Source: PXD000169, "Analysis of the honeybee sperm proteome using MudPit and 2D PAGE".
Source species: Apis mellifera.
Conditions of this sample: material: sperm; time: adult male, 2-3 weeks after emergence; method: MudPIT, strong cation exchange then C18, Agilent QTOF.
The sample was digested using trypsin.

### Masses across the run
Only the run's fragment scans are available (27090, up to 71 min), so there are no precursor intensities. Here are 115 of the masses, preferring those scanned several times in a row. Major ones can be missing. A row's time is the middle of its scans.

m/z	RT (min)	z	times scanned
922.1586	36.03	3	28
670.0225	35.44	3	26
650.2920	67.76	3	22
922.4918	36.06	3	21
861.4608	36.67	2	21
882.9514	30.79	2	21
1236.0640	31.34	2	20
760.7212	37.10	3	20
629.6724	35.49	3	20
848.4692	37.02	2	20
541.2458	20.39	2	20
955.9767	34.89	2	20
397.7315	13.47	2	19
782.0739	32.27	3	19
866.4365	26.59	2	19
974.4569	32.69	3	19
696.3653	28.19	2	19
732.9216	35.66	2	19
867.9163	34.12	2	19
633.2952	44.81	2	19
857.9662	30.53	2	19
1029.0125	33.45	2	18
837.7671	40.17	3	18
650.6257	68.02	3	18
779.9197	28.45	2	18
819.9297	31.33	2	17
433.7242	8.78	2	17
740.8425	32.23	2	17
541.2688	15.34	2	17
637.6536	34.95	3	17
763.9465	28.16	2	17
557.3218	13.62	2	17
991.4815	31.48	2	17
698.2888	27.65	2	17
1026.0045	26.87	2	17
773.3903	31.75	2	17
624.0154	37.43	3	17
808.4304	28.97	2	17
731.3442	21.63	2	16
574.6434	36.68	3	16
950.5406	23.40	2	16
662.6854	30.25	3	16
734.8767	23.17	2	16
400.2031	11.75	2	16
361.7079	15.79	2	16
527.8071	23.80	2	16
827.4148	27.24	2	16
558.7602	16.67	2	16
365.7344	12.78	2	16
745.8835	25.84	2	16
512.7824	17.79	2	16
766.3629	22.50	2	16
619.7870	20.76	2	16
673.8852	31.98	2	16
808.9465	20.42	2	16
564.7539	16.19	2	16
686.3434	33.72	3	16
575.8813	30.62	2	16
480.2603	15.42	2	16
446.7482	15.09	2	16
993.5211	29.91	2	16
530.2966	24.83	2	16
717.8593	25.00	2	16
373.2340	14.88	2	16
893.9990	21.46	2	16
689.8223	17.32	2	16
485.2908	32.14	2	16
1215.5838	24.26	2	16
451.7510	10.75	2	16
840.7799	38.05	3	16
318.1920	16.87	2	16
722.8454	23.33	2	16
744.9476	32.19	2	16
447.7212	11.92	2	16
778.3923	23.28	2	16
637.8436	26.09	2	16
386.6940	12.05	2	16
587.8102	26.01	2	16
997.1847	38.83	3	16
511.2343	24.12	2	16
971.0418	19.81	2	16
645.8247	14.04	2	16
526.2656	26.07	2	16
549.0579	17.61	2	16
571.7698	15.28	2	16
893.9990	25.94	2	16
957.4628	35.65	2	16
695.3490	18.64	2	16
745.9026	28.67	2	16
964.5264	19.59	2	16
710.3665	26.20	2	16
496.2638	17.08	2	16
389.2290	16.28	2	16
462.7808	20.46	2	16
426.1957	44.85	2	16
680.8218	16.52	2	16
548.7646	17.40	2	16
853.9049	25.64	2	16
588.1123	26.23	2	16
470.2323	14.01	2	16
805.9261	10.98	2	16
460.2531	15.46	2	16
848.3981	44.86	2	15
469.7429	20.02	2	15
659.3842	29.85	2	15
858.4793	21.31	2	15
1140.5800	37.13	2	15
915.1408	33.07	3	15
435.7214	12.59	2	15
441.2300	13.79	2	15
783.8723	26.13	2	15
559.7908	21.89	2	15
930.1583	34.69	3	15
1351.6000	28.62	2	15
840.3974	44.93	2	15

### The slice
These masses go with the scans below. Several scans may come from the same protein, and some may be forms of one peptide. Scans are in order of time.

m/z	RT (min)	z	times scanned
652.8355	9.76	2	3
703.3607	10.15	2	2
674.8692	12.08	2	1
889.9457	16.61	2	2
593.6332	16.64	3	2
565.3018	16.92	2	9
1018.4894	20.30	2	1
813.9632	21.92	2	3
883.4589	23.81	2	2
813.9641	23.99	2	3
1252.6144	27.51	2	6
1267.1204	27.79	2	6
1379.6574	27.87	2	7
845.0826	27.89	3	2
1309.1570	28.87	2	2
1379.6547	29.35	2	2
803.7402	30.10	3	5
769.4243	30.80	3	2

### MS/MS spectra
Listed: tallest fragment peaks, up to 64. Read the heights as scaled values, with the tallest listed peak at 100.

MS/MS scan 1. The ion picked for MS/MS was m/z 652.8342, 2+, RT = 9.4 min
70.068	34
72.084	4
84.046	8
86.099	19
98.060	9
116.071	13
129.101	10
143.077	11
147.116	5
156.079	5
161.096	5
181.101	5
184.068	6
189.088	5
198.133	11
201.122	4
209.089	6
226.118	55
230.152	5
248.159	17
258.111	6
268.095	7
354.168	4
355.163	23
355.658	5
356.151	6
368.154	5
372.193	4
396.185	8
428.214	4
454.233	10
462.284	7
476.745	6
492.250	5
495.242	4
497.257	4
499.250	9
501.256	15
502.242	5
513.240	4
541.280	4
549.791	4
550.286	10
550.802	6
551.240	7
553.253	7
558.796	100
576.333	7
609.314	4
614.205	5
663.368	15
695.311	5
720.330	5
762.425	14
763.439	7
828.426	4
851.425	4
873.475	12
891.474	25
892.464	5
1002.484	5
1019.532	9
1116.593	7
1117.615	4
Fragment annotation:
y10(2+) 558.796
int PQ 226.118
y8 891.474
int PQE 355.163
y2 248.159
y6 663.368
y9-H2O(2+) 501.256
y7 762.425
y8-H2O 873.475
y1-H2O 129.101
y10-NH3(2+) 550.286
int PQEV 454.233
y9 1019.532
imm(E-H2O) 84.046
b4-H2O 396.185
y4 462.284
y5 576.333
y10 1116.593
y7 M+1 763.439
int QE 258.111
b2 189.088
y9-NH3 1002.484
a2 161.096
y2-H2O 230.152
y8 M+1 892.464
y1 147.116
y10 M+1 1117.615
imm(V) 72.084
y10-H2O(2+) 549.791
y11(2+) 609.314
Plausible peptides:
- STPQEVSNTITK: 99%

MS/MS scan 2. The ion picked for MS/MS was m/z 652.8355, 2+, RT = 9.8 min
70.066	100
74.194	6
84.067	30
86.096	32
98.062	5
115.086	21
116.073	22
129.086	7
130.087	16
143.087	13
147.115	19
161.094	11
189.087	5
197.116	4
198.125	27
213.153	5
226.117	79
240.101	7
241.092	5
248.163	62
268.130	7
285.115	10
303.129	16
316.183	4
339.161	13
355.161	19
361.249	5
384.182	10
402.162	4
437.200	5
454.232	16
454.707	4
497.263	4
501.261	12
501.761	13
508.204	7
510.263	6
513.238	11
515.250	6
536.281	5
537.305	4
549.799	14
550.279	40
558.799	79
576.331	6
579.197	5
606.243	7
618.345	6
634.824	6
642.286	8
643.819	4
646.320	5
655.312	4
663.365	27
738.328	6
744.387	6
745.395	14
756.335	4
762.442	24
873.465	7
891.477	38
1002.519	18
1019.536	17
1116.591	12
The same precursor as scan 1 and at about the same time. Recurring here: scan 1's y2, y5, y6, y7, y8, y9, y10 and y10(2+).
Fragment annotation:
imm(P) 70.066
y10(2+) 558.799
int PQ 226.117
y2 248.163
y10-NH3(2+) 550.279
y8 891.477
imm(L/I) 86.096
y6 663.365
int PQ-CO 198.125
y7 762.442
int PQE 355.161
y1 147.115
y9-NH3 1002.519
y9 1019.536
int PQEV 454.232
int SNT 303.129
y1-NH3 130.087
y10-H2O(2+) 549.799
y7-NH3 745.395
y9-NH3(2+) 501.761
y10 1116.591
y9-H2O(2+) 501.261
a2 161.094
int SNT-H2O 285.115
b6 642.286
y8-H2O 873.465
b3-H2O 268.130
y9(2+) 510.263
y5 576.331
y6-NH3 646.320
b2 189.087
y3 361.249
int PQEVSN 655.312
prec-H2O(2+) 643.819
int TIT 316.183
Plausible peptides:
- STPQEVSNTITK: 99%

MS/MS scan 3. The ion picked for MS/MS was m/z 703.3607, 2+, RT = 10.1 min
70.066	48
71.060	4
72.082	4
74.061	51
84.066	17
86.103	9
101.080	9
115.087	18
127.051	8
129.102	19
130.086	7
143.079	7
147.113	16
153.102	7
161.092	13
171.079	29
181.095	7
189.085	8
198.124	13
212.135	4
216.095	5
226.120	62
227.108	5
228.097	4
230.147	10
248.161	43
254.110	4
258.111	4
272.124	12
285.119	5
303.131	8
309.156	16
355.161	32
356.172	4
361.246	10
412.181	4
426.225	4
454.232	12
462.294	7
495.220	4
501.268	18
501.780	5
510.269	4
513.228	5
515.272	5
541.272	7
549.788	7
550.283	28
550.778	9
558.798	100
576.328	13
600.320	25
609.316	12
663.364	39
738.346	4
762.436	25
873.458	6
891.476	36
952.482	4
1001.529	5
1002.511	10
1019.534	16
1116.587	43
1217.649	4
Compared with scan 2, this peptide measures about 101.05 Da heavier. Recurring here: scan 2's y5, y6, y7, y8, y9, y9(2+), y10 and y10(2+).
Fragment annotation:
y10(2+) 558.798
int PQ 226.120
a1 74.061
imm(P) 70.066
y2 248.161
y10 1116.587
y6 663.364
y8 891.476
int PQE 355.161
b2-H2O 171.079
y10-NH3(2+) 550.283
y11-H2O(2+) 600.320
y7 762.436
y1-H2O 129.102
y9-H2O(2+) 501.268
y1 147.113
y9 1019.534
int PQ-CO 198.124
a2 161.092
y5 576.328
int PQEV 454.232
b3-H2O 272.124
y11(2+) 609.316
y3 361.246
y2-H2O 230.147
y9-NH3 1002.511
y10-NH3(2+) M+1 550.778
int SNT 303.131
b2 189.085
y1-NH3 130.086
y10-H2O(2+) 549.788
y4 462.294
y8-H2O 873.458
int NT 216.095
int SNT-H2O 285.119
y9-H2O 1001.529
int QE 258.111
imm(V) 72.082
y11 1217.649
y9(2+) 510.269
Plausible peptides:
- TSTPQEVSNTITK: 99%

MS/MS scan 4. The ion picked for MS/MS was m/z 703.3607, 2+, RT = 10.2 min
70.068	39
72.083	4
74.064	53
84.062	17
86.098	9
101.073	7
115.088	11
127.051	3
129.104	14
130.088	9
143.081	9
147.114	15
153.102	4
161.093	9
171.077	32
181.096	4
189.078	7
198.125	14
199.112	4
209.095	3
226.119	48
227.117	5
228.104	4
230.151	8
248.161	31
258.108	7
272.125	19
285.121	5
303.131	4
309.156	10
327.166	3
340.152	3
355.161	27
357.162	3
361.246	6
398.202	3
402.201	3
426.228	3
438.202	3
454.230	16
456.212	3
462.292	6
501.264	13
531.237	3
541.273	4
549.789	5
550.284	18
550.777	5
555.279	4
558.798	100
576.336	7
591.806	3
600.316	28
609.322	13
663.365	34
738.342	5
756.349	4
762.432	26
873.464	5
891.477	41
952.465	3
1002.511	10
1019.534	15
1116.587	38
The same precursor as scan 3 and at about the same time. The peaks in common include that scan's y5, y6, y7, y8, y9, y10, y10(2+) and y11(2+).
Fragment annotation:
y10(2+) 558.798
int PQ 226.119
y8 891.477
y10 1116.587
y6 663.365
b2-H2O 171.077
y2 248.161
y11-H2O(2+) 600.316
int PQE 355.161
y7 762.432
b3-H2O 272.125
y10-NH3(2+) 550.284
int PQEV 454.230
y1 147.114
y9 1019.534
int PQ-CO 198.125
y1-H2O 129.104
y11(2+) 609.322
y9-H2O(2+) 501.264
int TPQ-H2O 309.156
y9-NH3 1002.511
y1-NH3 130.088
imm(L/I) 86.098
a2 161.093
y2-H2O 230.151
int QE 258.108
y5 576.336
imm(Q) 101.073
y3 361.246
y4 462.292
y8-H2O 873.464
int SNT-H2O 285.121
y10-NH3(2+) M+1 550.777
y10-H2O(2+) 549.789
int PQ M+1 227.117
int SNT 303.131
imm(V) 72.083
int TPQE 456.212
int VSNT 402.201
int TPQ 327.166
Plausible peptides:
- TSTPQEVSNTITK: 99%

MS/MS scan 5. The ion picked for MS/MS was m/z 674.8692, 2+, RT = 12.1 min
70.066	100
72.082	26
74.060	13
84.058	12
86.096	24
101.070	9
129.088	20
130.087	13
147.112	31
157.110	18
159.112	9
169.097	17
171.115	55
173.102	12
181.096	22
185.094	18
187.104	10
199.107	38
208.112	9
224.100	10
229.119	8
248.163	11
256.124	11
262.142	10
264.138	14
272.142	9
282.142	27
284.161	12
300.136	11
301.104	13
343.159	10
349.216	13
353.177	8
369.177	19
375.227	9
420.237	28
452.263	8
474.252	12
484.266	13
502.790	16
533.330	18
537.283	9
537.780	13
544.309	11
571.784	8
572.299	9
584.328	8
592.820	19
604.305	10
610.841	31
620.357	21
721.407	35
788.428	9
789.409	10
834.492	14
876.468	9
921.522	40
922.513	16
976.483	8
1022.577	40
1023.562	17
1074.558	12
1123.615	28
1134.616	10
Fragment annotation:
imm(P) 70.066
int PT-CO 171.115
y10 1022.577
y9 921.522
int PT 199.107
y7 721.407
y12(2+) 610.841
y1 147.112
y4 420.237
y11 1123.615
imm(L/I) 86.096
int PT-H2O 181.096
y6 620.357
y5 533.330
int AP 169.097
y10-H2O(2+) 502.790
y9 M+1 922.513
y8 834.492
y1-NH3 130.087
y3 349.216
imm(T) 74.060
y2 248.163
a2 101.070
b3-H2O 208.112
y9-H2O(2+) 452.263
Plausible peptides:
- GAPTTSLTSIATTK: 99%

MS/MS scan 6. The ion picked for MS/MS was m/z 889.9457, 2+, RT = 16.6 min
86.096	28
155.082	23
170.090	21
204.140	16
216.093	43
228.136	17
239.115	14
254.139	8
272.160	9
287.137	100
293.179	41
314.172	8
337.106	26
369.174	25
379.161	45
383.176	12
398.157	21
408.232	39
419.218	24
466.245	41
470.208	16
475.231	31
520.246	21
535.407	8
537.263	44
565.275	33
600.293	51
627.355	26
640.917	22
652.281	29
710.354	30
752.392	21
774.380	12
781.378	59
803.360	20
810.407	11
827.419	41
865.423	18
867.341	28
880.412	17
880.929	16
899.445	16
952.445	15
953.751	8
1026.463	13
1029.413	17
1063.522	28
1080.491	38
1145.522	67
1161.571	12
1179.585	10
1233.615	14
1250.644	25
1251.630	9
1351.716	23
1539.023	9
Fragment annotation:
int NTA 287.137
y16-NH3(2+) 781.378
b6 600.293
y5 537.263
int GGT 216.093
b8 827.419
y4 408.232
y11 1080.491
y11-NH3 1063.522
imm(L/I) 86.096
y13 1250.644
y14 1351.716
y5-NH3 520.246
y9 865.423
y2 204.140
prec-H2O(2+) 880.929
y10 952.445
y13-NH3 1233.615
y12-H2O 1161.571
b8-NH3 810.407
y12 1179.585
int TAV 272.160
y13 M+1 1251.630
b3 314.172
Plausible peptides:
- EAINTAVQSGGTIEFGGK: 99%

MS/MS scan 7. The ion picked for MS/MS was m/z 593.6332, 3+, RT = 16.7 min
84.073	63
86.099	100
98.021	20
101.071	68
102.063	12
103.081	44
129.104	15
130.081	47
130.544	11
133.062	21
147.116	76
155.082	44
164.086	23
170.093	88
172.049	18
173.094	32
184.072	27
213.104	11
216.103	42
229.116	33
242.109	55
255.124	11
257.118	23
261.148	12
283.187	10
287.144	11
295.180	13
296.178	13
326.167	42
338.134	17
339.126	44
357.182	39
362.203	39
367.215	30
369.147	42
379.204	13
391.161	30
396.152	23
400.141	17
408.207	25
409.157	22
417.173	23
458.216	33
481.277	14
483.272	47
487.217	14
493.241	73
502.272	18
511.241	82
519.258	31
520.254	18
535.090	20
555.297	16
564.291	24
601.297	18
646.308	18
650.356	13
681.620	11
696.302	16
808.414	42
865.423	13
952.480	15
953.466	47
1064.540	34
Fragment annotation:
b5-H2O 511.241
y1 147.116
imm(Q) 101.071
y1-NH3 130.081
b10-H2O 953.466
y8 808.414
a2 173.094
y5-H2O 519.258
int EFGG 391.161
y5-NH3 520.254
y10 952.480
y1-H2O 129.104
y6 650.356
y9 865.423
y3 261.148
Plausible peptides:
- EAINTAVQSGGTIEFGGK: 90%

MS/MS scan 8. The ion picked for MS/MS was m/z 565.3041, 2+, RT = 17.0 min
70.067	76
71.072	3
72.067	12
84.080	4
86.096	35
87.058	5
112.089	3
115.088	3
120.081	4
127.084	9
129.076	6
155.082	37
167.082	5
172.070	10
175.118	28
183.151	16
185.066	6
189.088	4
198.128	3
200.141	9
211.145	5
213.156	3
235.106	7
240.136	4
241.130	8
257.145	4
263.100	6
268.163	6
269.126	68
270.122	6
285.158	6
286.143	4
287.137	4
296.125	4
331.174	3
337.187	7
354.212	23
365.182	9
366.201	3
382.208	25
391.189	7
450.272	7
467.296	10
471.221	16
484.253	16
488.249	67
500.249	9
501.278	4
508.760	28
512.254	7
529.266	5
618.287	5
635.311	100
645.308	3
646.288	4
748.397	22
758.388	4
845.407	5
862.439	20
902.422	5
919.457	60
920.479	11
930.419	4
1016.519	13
Fragment annotation:
y5 635.311
imm(P) 70.067
int PGN 269.126
y4 488.249
y8 919.457
int PG 155.082
imm(L/I) 86.096
y1 175.118
y9(2+) 508.760
b4 382.208
a4 354.212
y6 748.397
y7 862.439
a2 183.151
y4-NH3 471.221
y9 1016.519
int GN 172.070
b4-NH3 365.182
y9-NH3(2+) 500.249
int PG-CO 127.084
y3 391.189
int GNI 285.158
b3 268.163
y5-NH3 618.287
b2 211.145
y8-NH3 902.422
y7-NH3 845.407
y2-NH3 287.137
imm(F) 120.081
y2-H2O 286.143
imm(P) M+1 71.072
imm(R-NH3) 112.089
Plausible peptides:
- LPGNIFPSER: 99%

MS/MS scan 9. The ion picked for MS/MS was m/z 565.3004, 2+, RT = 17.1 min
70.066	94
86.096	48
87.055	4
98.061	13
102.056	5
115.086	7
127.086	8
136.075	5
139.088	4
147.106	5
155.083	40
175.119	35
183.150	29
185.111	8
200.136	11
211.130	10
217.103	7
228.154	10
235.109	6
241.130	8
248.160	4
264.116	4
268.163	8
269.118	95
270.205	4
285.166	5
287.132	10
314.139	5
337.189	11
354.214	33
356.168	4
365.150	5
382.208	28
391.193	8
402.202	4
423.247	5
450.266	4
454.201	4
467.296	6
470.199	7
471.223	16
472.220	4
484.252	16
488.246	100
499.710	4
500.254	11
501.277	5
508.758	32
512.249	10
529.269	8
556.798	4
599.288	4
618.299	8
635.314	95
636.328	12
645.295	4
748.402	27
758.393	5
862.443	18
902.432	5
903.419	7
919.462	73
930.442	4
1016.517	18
The same precursor as scan 8 and at about the same time. Recurring here: scan 8's y3, y4, y5, y6, y7, y8, y9 and y9(2+).
Fragment annotation:
y4 488.246
y5 635.314
imm(P) 70.066
y8 919.462
imm(L/I) 86.096
int PG 155.083
y1 175.119
a4 354.214
y9(2+) 508.758
a2 183.150
b4 382.208
y6 748.402
y9 1016.517
y7 862.443
y4-NH3 471.223
y5 M+1 636.328
y9-NH3(2+) 500.254
y2-NH3 287.132
y3 391.193
b3 268.163
int PG-CO 127.086
int PGNIF 529.269
imm(E) 102.056
int PSE 314.139
y8-NH3 902.432
prec-NH3(2+) 556.798
imm(N) 87.055
y4-NH3 M+1 472.220
Plausible peptides:
- LPGNIFPSER: 99%

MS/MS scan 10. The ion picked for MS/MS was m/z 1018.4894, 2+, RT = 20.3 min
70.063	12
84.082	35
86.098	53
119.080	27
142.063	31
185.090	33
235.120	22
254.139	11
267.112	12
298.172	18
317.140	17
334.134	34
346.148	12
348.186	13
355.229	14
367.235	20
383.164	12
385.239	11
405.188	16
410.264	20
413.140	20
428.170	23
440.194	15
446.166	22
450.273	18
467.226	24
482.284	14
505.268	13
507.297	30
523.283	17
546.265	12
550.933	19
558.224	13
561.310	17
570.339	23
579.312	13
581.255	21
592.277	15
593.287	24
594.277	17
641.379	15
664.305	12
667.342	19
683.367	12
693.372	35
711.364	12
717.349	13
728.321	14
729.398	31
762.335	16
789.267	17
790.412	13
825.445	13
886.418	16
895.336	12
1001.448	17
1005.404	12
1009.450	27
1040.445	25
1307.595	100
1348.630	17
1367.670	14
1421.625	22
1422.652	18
Fragment annotation:
y13 1307.595
imm(L/I) 86.098
imm(K-NH3) 84.082
b7 729.398
prec-H2O(2+) 1009.450
y10 1040.445
y14 1421.625
b4-H2O 367.235
y14 M+1 1422.652
y8 762.335
y4 348.186
imm(P) 70.063
b7-H2O 711.364
b4 385.239
Plausible peptides:
- LGLTTENPGLYDGNWGGSGK: 90%

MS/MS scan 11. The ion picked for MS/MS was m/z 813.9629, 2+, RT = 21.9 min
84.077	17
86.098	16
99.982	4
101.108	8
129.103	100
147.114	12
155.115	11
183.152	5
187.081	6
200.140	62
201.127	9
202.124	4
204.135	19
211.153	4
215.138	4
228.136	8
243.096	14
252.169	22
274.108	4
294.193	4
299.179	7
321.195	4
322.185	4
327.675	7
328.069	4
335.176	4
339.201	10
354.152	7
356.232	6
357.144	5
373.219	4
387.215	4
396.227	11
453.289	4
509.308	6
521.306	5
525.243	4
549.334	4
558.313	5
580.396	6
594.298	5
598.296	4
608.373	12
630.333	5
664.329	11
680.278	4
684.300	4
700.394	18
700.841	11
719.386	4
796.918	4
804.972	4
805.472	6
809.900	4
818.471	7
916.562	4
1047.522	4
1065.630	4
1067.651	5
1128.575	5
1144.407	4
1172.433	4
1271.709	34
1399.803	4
Fragment annotation:
y1-H2O 129.103
a2 200.140
y12 1271.709
y2 204.135
imm(L/I) 86.098
int PLGQLV 608.373
y1 147.114
int PLGQ 396.227
y6 664.329
b3-NH3 339.201
imm(K) 101.108
b2 228.136
int PLGQL 509.308
b3 356.232
prec-H2O(2+) M+1 805.472
y3 335.176
b4 453.289
y13 1399.803
prec-H2O(2+) 804.972
Plausible peptides:
- NLKPLGQLVSLEMGK: 99%

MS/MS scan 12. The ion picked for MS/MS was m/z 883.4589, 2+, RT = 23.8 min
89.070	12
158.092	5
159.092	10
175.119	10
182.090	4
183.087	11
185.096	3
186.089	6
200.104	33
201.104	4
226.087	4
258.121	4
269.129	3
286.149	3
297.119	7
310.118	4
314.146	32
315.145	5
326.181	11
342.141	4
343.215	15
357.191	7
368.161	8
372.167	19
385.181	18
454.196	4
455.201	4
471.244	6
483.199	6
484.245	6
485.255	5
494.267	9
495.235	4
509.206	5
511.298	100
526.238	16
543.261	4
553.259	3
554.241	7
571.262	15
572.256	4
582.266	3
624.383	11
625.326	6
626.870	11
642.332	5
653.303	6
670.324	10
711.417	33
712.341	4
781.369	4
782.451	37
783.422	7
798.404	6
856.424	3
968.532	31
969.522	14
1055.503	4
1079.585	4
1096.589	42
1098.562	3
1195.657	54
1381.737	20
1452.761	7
Fragment annotation:
y5 511.298
y11 1195.657
y10 1096.589
y8 782.451
b2 200.104
y7 711.417
b3 314.146
y9 968.532
y12 1381.737
int NAW 372.167
b4 385.181
b5 571.262
y9 M+1 969.522
y6 624.383
y3-NH3 326.181
y1 175.119
imm(W) 159.092
b6 670.324
y5-NH3 494.267
b4-NH3 368.161
a4 357.191
b5-NH3 554.241
b3-NH3 297.119
y13 1452.761
int NA 186.089
b6-NH3 653.303
int AWVQ 485.255
a6 642.332
y1-NH3 158.092
int QW 315.145
a5 543.261
b2-H2O 182.090
b5 M+1 572.256
int AW 258.121
b7-NH3 781.369
b2 M+1 201.104
b9 1055.503
a3 286.149
Plausible peptides:
- AQNAWVQWASIPAPAR: 99%

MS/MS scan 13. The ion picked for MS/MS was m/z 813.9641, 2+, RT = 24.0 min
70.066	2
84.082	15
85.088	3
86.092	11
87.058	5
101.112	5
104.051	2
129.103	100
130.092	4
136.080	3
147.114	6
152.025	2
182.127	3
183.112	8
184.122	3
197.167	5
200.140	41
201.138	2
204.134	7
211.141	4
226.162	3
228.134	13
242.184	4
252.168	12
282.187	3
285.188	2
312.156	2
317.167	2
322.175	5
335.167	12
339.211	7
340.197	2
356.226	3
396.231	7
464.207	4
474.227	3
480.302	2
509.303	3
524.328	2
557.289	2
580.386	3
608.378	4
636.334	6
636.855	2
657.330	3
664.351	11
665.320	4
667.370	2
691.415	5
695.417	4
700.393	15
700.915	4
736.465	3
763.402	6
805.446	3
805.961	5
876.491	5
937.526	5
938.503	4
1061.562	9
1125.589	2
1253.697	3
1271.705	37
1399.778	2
The same precursor as scan 11, but 2 min later. Shared peaks include that scan's b2, b3, y1, y2, y3, y12 and y13.
Fragment annotation:
y1-H2O 129.103
a2 200.140
y12 1271.705
y13(2+) 700.393
imm(K-NH3) 84.082
b2 228.134
y3 335.167
y6 664.351
y10 1061.562
y2 204.134
b3-NH3 339.211
y7 763.402
y1 147.114
y12(2+) 636.334
y13-H2O(2+) 691.415
a1 87.058
y8 876.491
int PL 211.141
int PLGQLV 608.378
y4 464.207
int LK 242.184
y12-H2O 1253.697
prec-NH3(2+) 805.446
b3 356.226
int PLGQL 509.303
imm(M) 104.051
y13 1399.778
imm(P) 70.066
y3-H2O 317.167
Plausible peptides:
- NLKPLGQLVSLEMGK: 99%

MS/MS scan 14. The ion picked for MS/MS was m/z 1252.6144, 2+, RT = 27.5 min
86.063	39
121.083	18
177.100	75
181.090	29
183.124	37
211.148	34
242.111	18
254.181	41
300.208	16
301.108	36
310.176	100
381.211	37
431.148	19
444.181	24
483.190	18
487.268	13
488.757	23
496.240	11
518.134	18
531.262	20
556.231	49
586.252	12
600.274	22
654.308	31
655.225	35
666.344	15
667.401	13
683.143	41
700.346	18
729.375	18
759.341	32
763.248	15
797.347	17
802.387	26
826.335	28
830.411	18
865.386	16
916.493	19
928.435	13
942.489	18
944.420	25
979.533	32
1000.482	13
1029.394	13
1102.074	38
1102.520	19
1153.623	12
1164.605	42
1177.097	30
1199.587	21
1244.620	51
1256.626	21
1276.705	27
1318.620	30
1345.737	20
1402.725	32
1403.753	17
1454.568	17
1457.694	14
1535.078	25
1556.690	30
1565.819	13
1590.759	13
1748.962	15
Fragment annotation:
y2 310.176
y3 381.211
y13 1402.725
b8 826.335
b12 1256.626
y12 1345.737
b10 1102.520
a3 242.111
y6 666.344
y14 1565.819
y4 496.240
Plausible peptides:
- GDPLDDNVLYGPLLNQNAVDAYK: 90%

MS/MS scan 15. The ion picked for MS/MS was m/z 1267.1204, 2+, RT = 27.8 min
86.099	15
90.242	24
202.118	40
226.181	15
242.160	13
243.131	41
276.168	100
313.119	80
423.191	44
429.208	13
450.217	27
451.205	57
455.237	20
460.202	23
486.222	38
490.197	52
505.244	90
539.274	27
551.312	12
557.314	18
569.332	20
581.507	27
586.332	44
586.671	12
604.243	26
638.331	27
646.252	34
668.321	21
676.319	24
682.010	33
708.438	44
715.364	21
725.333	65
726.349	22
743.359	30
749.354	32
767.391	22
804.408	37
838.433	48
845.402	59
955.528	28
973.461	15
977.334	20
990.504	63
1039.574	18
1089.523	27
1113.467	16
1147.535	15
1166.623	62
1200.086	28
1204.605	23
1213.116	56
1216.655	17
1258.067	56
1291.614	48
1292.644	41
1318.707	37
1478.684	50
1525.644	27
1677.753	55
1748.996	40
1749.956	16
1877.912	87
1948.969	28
Fragment annotation:
y2 276.168
y4 505.244
y18 1877.912
b9-H2O 725.333
y9 990.504
y16 1677.753
b10-H2O 838.433
y12 1291.614
b6 486.222
y7 804.408
b9 743.359
b11 955.528
y19 1948.969
b8-H2O 638.331
y10 1089.523
y11 1204.605
b9-NH3 726.349
b12-NH3 1039.574
imm(L/I) 86.099
y9-NH3 973.461
Plausible peptides:
- NGVSGAVASLVTGESDVGESLVNDTR: 99%

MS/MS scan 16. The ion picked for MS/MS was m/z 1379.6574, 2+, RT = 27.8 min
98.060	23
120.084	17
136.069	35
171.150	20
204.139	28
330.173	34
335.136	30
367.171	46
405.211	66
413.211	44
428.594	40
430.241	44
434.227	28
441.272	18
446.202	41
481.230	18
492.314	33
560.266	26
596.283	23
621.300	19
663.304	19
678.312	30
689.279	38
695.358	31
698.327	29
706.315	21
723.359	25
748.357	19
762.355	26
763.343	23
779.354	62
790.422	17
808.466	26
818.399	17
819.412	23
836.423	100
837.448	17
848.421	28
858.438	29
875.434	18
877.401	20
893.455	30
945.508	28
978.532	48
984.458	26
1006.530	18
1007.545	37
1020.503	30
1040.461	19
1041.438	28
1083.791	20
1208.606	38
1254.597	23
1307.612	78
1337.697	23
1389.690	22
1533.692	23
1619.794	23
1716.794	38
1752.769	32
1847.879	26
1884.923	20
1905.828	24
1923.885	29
Fragment annotation:
b7 836.423
y13 1307.612
y5 405.211
a9 978.532
int NQLG 413.211
b11 1208.606
y4-H2O 330.173
y17 1752.769
a6 695.358
b8 893.455
y2 204.139
y8 762.355
y18-H2O 1847.879
b6 723.359
y19-NH3 1905.828
b7-NH3 819.412
b12 1337.697
y15-NH3 1533.692
b6-NH3 706.315
y9 877.401
y10 1040.461
b4 481.230
b8-H2O 875.434
b9 1006.530
b7-H2O 818.399
Plausible peptides:
- YGFLNQLGLTTENPGLYDGNWGGSGK: 99%

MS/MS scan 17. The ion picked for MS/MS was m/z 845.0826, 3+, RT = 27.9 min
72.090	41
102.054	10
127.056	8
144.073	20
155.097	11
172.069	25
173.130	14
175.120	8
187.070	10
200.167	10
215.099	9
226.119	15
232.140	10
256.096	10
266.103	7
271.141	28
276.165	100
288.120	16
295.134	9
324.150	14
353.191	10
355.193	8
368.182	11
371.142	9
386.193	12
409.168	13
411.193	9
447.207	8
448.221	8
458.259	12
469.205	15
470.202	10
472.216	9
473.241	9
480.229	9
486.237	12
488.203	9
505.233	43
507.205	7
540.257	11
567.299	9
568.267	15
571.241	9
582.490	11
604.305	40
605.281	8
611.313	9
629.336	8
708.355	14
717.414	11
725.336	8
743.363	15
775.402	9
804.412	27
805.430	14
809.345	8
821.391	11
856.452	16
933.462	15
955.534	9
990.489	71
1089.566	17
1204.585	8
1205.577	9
The same neutral mass as scan 15, at another charge and at about the same time. The peaks in common include scan 15's b9, b11, y2, y4, y7, y9 and y11.
Fragment annotation:
y2 276.165
y9 990.489
y4 505.233
y5 604.305
b3 271.141
y7 804.412
b2 172.069
a2 144.073
y10 1089.566
b10 856.452
int TGE 288.120
b7-NH3 568.267
b9 743.363
y8 933.462
b6-NH3 469.205
b6 486.237
y6 717.414
int GE 187.070
imm(E) 102.054
b11 955.534
y4-NH3 488.203
y11 M+1 1205.577
b7-H2O 567.299
int DV 215.099
y1 175.120
b9-H2O 725.336
y11 1204.585
Plausible peptides:
- NGVSGAVASLVTGESDVGESLVNDTR: 99%

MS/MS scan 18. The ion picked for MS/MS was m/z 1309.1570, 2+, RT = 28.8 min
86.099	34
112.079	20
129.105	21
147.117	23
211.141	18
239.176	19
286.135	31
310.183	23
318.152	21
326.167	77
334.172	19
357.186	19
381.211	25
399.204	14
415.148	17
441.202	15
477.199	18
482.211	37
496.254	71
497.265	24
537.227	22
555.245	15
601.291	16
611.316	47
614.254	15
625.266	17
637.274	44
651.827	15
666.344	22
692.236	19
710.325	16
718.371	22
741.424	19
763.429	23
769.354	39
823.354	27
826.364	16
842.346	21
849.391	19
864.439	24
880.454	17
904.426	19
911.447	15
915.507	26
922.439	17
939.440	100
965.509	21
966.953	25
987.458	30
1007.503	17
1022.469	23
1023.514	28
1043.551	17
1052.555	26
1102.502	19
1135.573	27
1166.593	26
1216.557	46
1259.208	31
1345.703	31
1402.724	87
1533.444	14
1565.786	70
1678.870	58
Compared with scan 14, the neutral mass is about 113.09 Da heavier. Recurring here: scan 14's y2, y3, y6, y13 and y14. Moved by the same mass: scan 14's b8 to 939.440 (b9 here).
Fragment annotation:
b9 939.440
y13 1402.724
int DPL 326.167
y14 1565.786
y15 1678.870
b6 611.316
imm(L/I) 86.099
b3 286.135
y12 1345.703
b8-NH3 823.354
y10 1135.573
y21(2+) 1166.593
y3 381.211
y1 147.117
y2 310.183
y9 1022.469
y6 666.344
y1-H2O 129.105
int LYG 334.172
int PL 211.141
y16-H2O(2+) 880.454
int DPLD 441.202
a9 911.447
int PLDDN 555.245
Plausible peptides:
- IGDPLDDNVLYGPLLNQNAVDAYK: 99%

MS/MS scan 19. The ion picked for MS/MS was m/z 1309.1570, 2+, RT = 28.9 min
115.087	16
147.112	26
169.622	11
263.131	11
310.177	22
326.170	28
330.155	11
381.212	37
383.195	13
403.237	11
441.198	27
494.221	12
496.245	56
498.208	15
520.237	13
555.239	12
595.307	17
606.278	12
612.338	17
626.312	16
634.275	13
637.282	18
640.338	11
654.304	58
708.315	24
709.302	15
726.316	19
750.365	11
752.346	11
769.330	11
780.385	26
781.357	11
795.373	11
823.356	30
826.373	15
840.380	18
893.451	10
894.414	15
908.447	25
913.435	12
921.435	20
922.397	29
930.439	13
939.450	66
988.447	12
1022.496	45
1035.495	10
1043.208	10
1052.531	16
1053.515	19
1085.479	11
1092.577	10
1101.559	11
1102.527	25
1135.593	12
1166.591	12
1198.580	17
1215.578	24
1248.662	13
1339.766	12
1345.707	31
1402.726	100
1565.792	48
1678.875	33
The same precursor as scan 18 and at about the same time. The peaks in common include that scan's y2, y3, y10, y12, y13, y14, y15 and y21(2+).
Fragment annotation:
y13 1402.726
b9 939.450
int PLDDNV 654.304
y4 496.245
y14 1565.792
y9 1022.496
y3 381.212
y15 1678.875
y12 1345.707
b8-NH3 823.356
b9-NH3 922.397
int DPL 326.170
int DPLD 441.198
y1 147.112
y7 780.385
y8 908.447
b7-H2O 708.315
b11 1215.578
y2 310.177
b9-H2O 921.435
b7 726.316
b8 840.380
y5 595.307
b11-NH3 1198.580
b10 1052.531
b4 383.195
y11 1248.662
int PLDDN 555.239
y10 1135.593
y21(2+) 1166.591
b10-NH3 1035.495
Plausible peptides:
- IGDPLDDNVLYGPLLNQNAVDAYK: 99%

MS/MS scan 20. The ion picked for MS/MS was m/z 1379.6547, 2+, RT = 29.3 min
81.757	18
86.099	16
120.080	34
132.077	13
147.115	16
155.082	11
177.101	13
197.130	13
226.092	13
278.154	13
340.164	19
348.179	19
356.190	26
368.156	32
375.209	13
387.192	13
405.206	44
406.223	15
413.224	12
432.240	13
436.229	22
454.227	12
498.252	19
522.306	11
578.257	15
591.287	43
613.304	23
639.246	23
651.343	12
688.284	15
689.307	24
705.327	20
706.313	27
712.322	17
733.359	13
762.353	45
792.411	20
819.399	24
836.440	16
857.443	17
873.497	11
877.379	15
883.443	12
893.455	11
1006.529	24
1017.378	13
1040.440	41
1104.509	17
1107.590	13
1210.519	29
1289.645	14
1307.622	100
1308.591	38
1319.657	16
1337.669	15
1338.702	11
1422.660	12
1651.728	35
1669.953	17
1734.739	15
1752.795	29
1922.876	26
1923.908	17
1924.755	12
Same precursor as scan 16. Recurring here: that scan's b8, b9, b12, y5, y8, y10, y13 and y17.
Fragment annotation:
y13 1307.622
y8 762.353
y5 405.206
y6 591.287
y10 1040.440
y16 1651.728
imm(F) 120.080
b3 368.156
y12 1210.519
y17 1752.795
b6-NH3 706.313
y19 1922.876
int LNQ 356.190
b7-NH3 819.399
b9 1006.529
y7 705.327
a3 340.164
y4 348.179
y19 M+1 1923.908
b7 836.440
imm(L/I) 86.099
y1 147.115
b12-H2O 1319.657
b5-NH3 578.257
b12 1337.669
y9 877.379
y17-H2O 1734.739
y5-H2O 387.192
b10 1107.590
b8 893.455
int PG 155.082
Plausible peptides:
- YGFLNQLGLTTENPGLYDGNWGGSGK: 99%

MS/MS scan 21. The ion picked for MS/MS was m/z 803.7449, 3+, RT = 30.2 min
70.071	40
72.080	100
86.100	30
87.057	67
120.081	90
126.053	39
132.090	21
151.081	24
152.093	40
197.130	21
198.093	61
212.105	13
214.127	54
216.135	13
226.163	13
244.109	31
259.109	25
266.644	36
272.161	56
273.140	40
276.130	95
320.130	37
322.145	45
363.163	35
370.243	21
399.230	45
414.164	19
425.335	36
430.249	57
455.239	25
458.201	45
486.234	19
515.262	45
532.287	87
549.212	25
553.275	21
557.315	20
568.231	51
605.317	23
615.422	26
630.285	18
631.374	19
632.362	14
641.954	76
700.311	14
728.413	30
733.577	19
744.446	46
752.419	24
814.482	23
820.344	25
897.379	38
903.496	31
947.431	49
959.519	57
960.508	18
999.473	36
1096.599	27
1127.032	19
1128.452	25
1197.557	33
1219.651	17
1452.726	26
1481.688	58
Fragment annotation: none
Plausible peptides: unassigned

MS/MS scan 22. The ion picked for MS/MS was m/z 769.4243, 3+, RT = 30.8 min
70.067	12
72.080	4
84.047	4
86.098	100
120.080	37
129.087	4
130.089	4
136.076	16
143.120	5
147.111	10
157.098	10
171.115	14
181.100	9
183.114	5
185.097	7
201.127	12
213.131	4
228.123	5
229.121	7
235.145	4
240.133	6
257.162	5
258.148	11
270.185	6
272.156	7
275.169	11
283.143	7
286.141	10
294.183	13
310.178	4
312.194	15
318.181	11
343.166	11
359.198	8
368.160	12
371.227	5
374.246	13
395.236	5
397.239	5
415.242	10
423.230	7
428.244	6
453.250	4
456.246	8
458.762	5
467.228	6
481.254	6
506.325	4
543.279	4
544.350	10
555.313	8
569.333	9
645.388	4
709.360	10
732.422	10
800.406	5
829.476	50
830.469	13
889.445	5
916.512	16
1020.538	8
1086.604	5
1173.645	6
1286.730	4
Fragment annotation:
imm(L/I) 86.098
y8 829.476
imm(F) 120.080
imm(Y) 136.076
y9 916.512
int PTL 312.194
b2 171.115
int PTL-H2O 294.183
y3 374.246
y8 M+1 830.469
int IS 201.127
imm(P) 70.067
int GFY 368.160
y2-NH3 258.148
y2 275.169
b3 318.181
int PSTG 343.166
y7 732.422
y5 544.350
b6 709.360
int PST 286.141
y8(2+) 415.242
y1 147.111
int PTLISG 569.333
int STGI 359.198
int PSTGI 456.246
int PSTGIV 555.313
b9 1020.538
int VE 229.121
int TGI 272.156
y12 1173.645
int GFYV 467.228
b4 481.254
int GIV 270.185
a2 143.120
int IS-H2O 183.114
y9(2+) 458.762
y11 1086.604
int LISG 371.227
y2-H2O 257.162
b8-H2O 889.445
imm(E-H2O) 84.047
y1-NH3 130.089
y13 1286.730
y6 645.388
imm(V) 72.080
a4 453.250
Plausible peptides:
- LGFYVEPTLISGLSPSTGIVQK: 99%

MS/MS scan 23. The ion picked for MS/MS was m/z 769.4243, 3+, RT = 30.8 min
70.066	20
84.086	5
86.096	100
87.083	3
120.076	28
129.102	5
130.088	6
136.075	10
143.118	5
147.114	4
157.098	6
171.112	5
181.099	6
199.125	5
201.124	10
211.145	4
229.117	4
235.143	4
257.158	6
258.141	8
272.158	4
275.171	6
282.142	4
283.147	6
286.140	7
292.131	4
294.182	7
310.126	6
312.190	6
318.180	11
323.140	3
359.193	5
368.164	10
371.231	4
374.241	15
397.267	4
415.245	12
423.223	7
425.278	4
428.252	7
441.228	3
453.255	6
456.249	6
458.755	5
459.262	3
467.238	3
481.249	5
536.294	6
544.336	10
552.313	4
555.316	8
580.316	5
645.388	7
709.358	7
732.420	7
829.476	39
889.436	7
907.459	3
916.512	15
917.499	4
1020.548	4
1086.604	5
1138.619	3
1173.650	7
The same precursor as scan 22 and at about the same time. Recurring here: scan 22's y6, y7, y8, y8(2+), y9, y9(2+), y11 and y12.
Fragment annotation:
imm(L/I) 86.096
y8 829.476
imm(P) 70.066
y3 374.241
y9 916.512
y8(2+) 415.245
b3 318.180
imm(Y) 136.075
y5 544.336
int IS 201.124
int GFY 368.164
int PSTGIV 555.316
y2-NH3 258.141
y7 732.420
b8-H2O 889.436
b6 709.358
int PTL-H2O 294.182
int PST 286.140
y6 645.388
y12 1173.650
y2-H2O 257.158
int PTL 312.190
a4 453.255
int PSTGI 456.249
y1-NH3 130.088
y2 275.171
b2 171.112
int STGI 359.193
b4 481.249
y1-H2O 129.102
y9(2+) 458.755
b5 580.316
y11 1086.604
a2 143.118
y1 147.114
int LISG 371.231
a5 552.313
int TGI 272.158
int VE 229.117
int PTLI 425.278
b9 1020.548
int EPTL 441.228
y9(2+) M+1 459.262
b8 907.459
Plausible peptides:
- LGFYVEPTLISGLSPSTGIVQK: 99%

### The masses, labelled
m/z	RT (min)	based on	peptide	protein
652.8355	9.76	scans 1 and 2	STPQEVSNTITK	aldehyde dehydrogenase (NAD(+)) (A0A7M7R8K7)
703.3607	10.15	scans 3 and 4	TSTPQEVSNTITK	aldehyde dehydrogenase (NAD(+)) (A0A7M7R8K7)
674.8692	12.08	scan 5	GAPTTSLTSIATTK	aldehyde dehydrogenase (NAD(+)) (A0A7M7R8K7)
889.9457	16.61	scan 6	EAINTAVQSGGTIEFGGK	aldehyde dehydrogenase (NAD(+)) (A0A7M7R8K7)
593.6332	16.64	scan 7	EAINTAVQSGGTIEFGGK	aldehyde dehydrogenase (NAD(+)) (A0A7M7R8K7)
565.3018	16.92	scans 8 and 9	LPGNIFPSER	aldehyde dehydrogenase (NAD(+)) (A0A7M7R8K7)
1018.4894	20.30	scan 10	LGLTTENPGLYDGNWGGSGK	aldehyde dehydrogenase (NAD(+)) (A0A7M7R8K7)
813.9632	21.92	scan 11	NLKPLGQLVSLEMGK	aldehyde dehydrogenase (NAD(+)) (A0A7M7R8K7)
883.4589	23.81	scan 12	AQNAWVQWASIPAPAR	aldehyde dehydrogenase (NAD(+)) (A0A7M7R8K7)
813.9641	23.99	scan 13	NLKPLGQLVSLEMGK	aldehyde dehydrogenase (NAD(+)) (A0A7M7R8K7)
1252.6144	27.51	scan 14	GDPLDDNVLYGPLLNQNAVDAYK	aldehyde dehydrogenase (NAD(+)) (A0A7M7R8K7)
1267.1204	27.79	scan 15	NGVSGAVASLVTGESDVGESLVNDTR	aldehyde dehydrogenase (NAD(+)) (A0A7M7R8K7)
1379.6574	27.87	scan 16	YGFLNQLGLTTENPGLYDGNWGGSGK	aldehyde dehydrogenase (NAD(+)) (A0A7M7R8K7)
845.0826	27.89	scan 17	NGVSGAVASLVTGESDVGESLVNDTR	aldehyde dehydrogenase (NAD(+)) (A0A7M7R8K7)
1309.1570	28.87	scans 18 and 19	IGDPLDDNVLYGPLLNQNAVDAYK	aldehyde dehydrogenase (NAD(+)) (A0A7M7R8K7)
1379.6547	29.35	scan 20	YGFLNQLGLTTENPGLYDGNWGGSGK	aldehyde dehydrogenase (NAD(+)) (A0A7M7R8K7)
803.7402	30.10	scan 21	unknown	-
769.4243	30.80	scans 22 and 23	LGFYVEPTLISGLSPSTGIVQK	aldehyde dehydrogenase (NAD(+)) (A0A7M7R8K7)

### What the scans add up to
- Scans 1, 2, 3, 4, 5, 6, 7, 8, 9, 10, 11, 12, 13, 14, 15, 16, 17, 18, 19, 20, 22 and 23: 13 peptides of aldehyde dehydrogenase (NAD(+)) (411140, A0A7M7R8K7). These scans cover residues 25-50, 68-96, 110-124, 150-159, 205-218, 227-252, 347-388 and 393-414 of its 527 residues.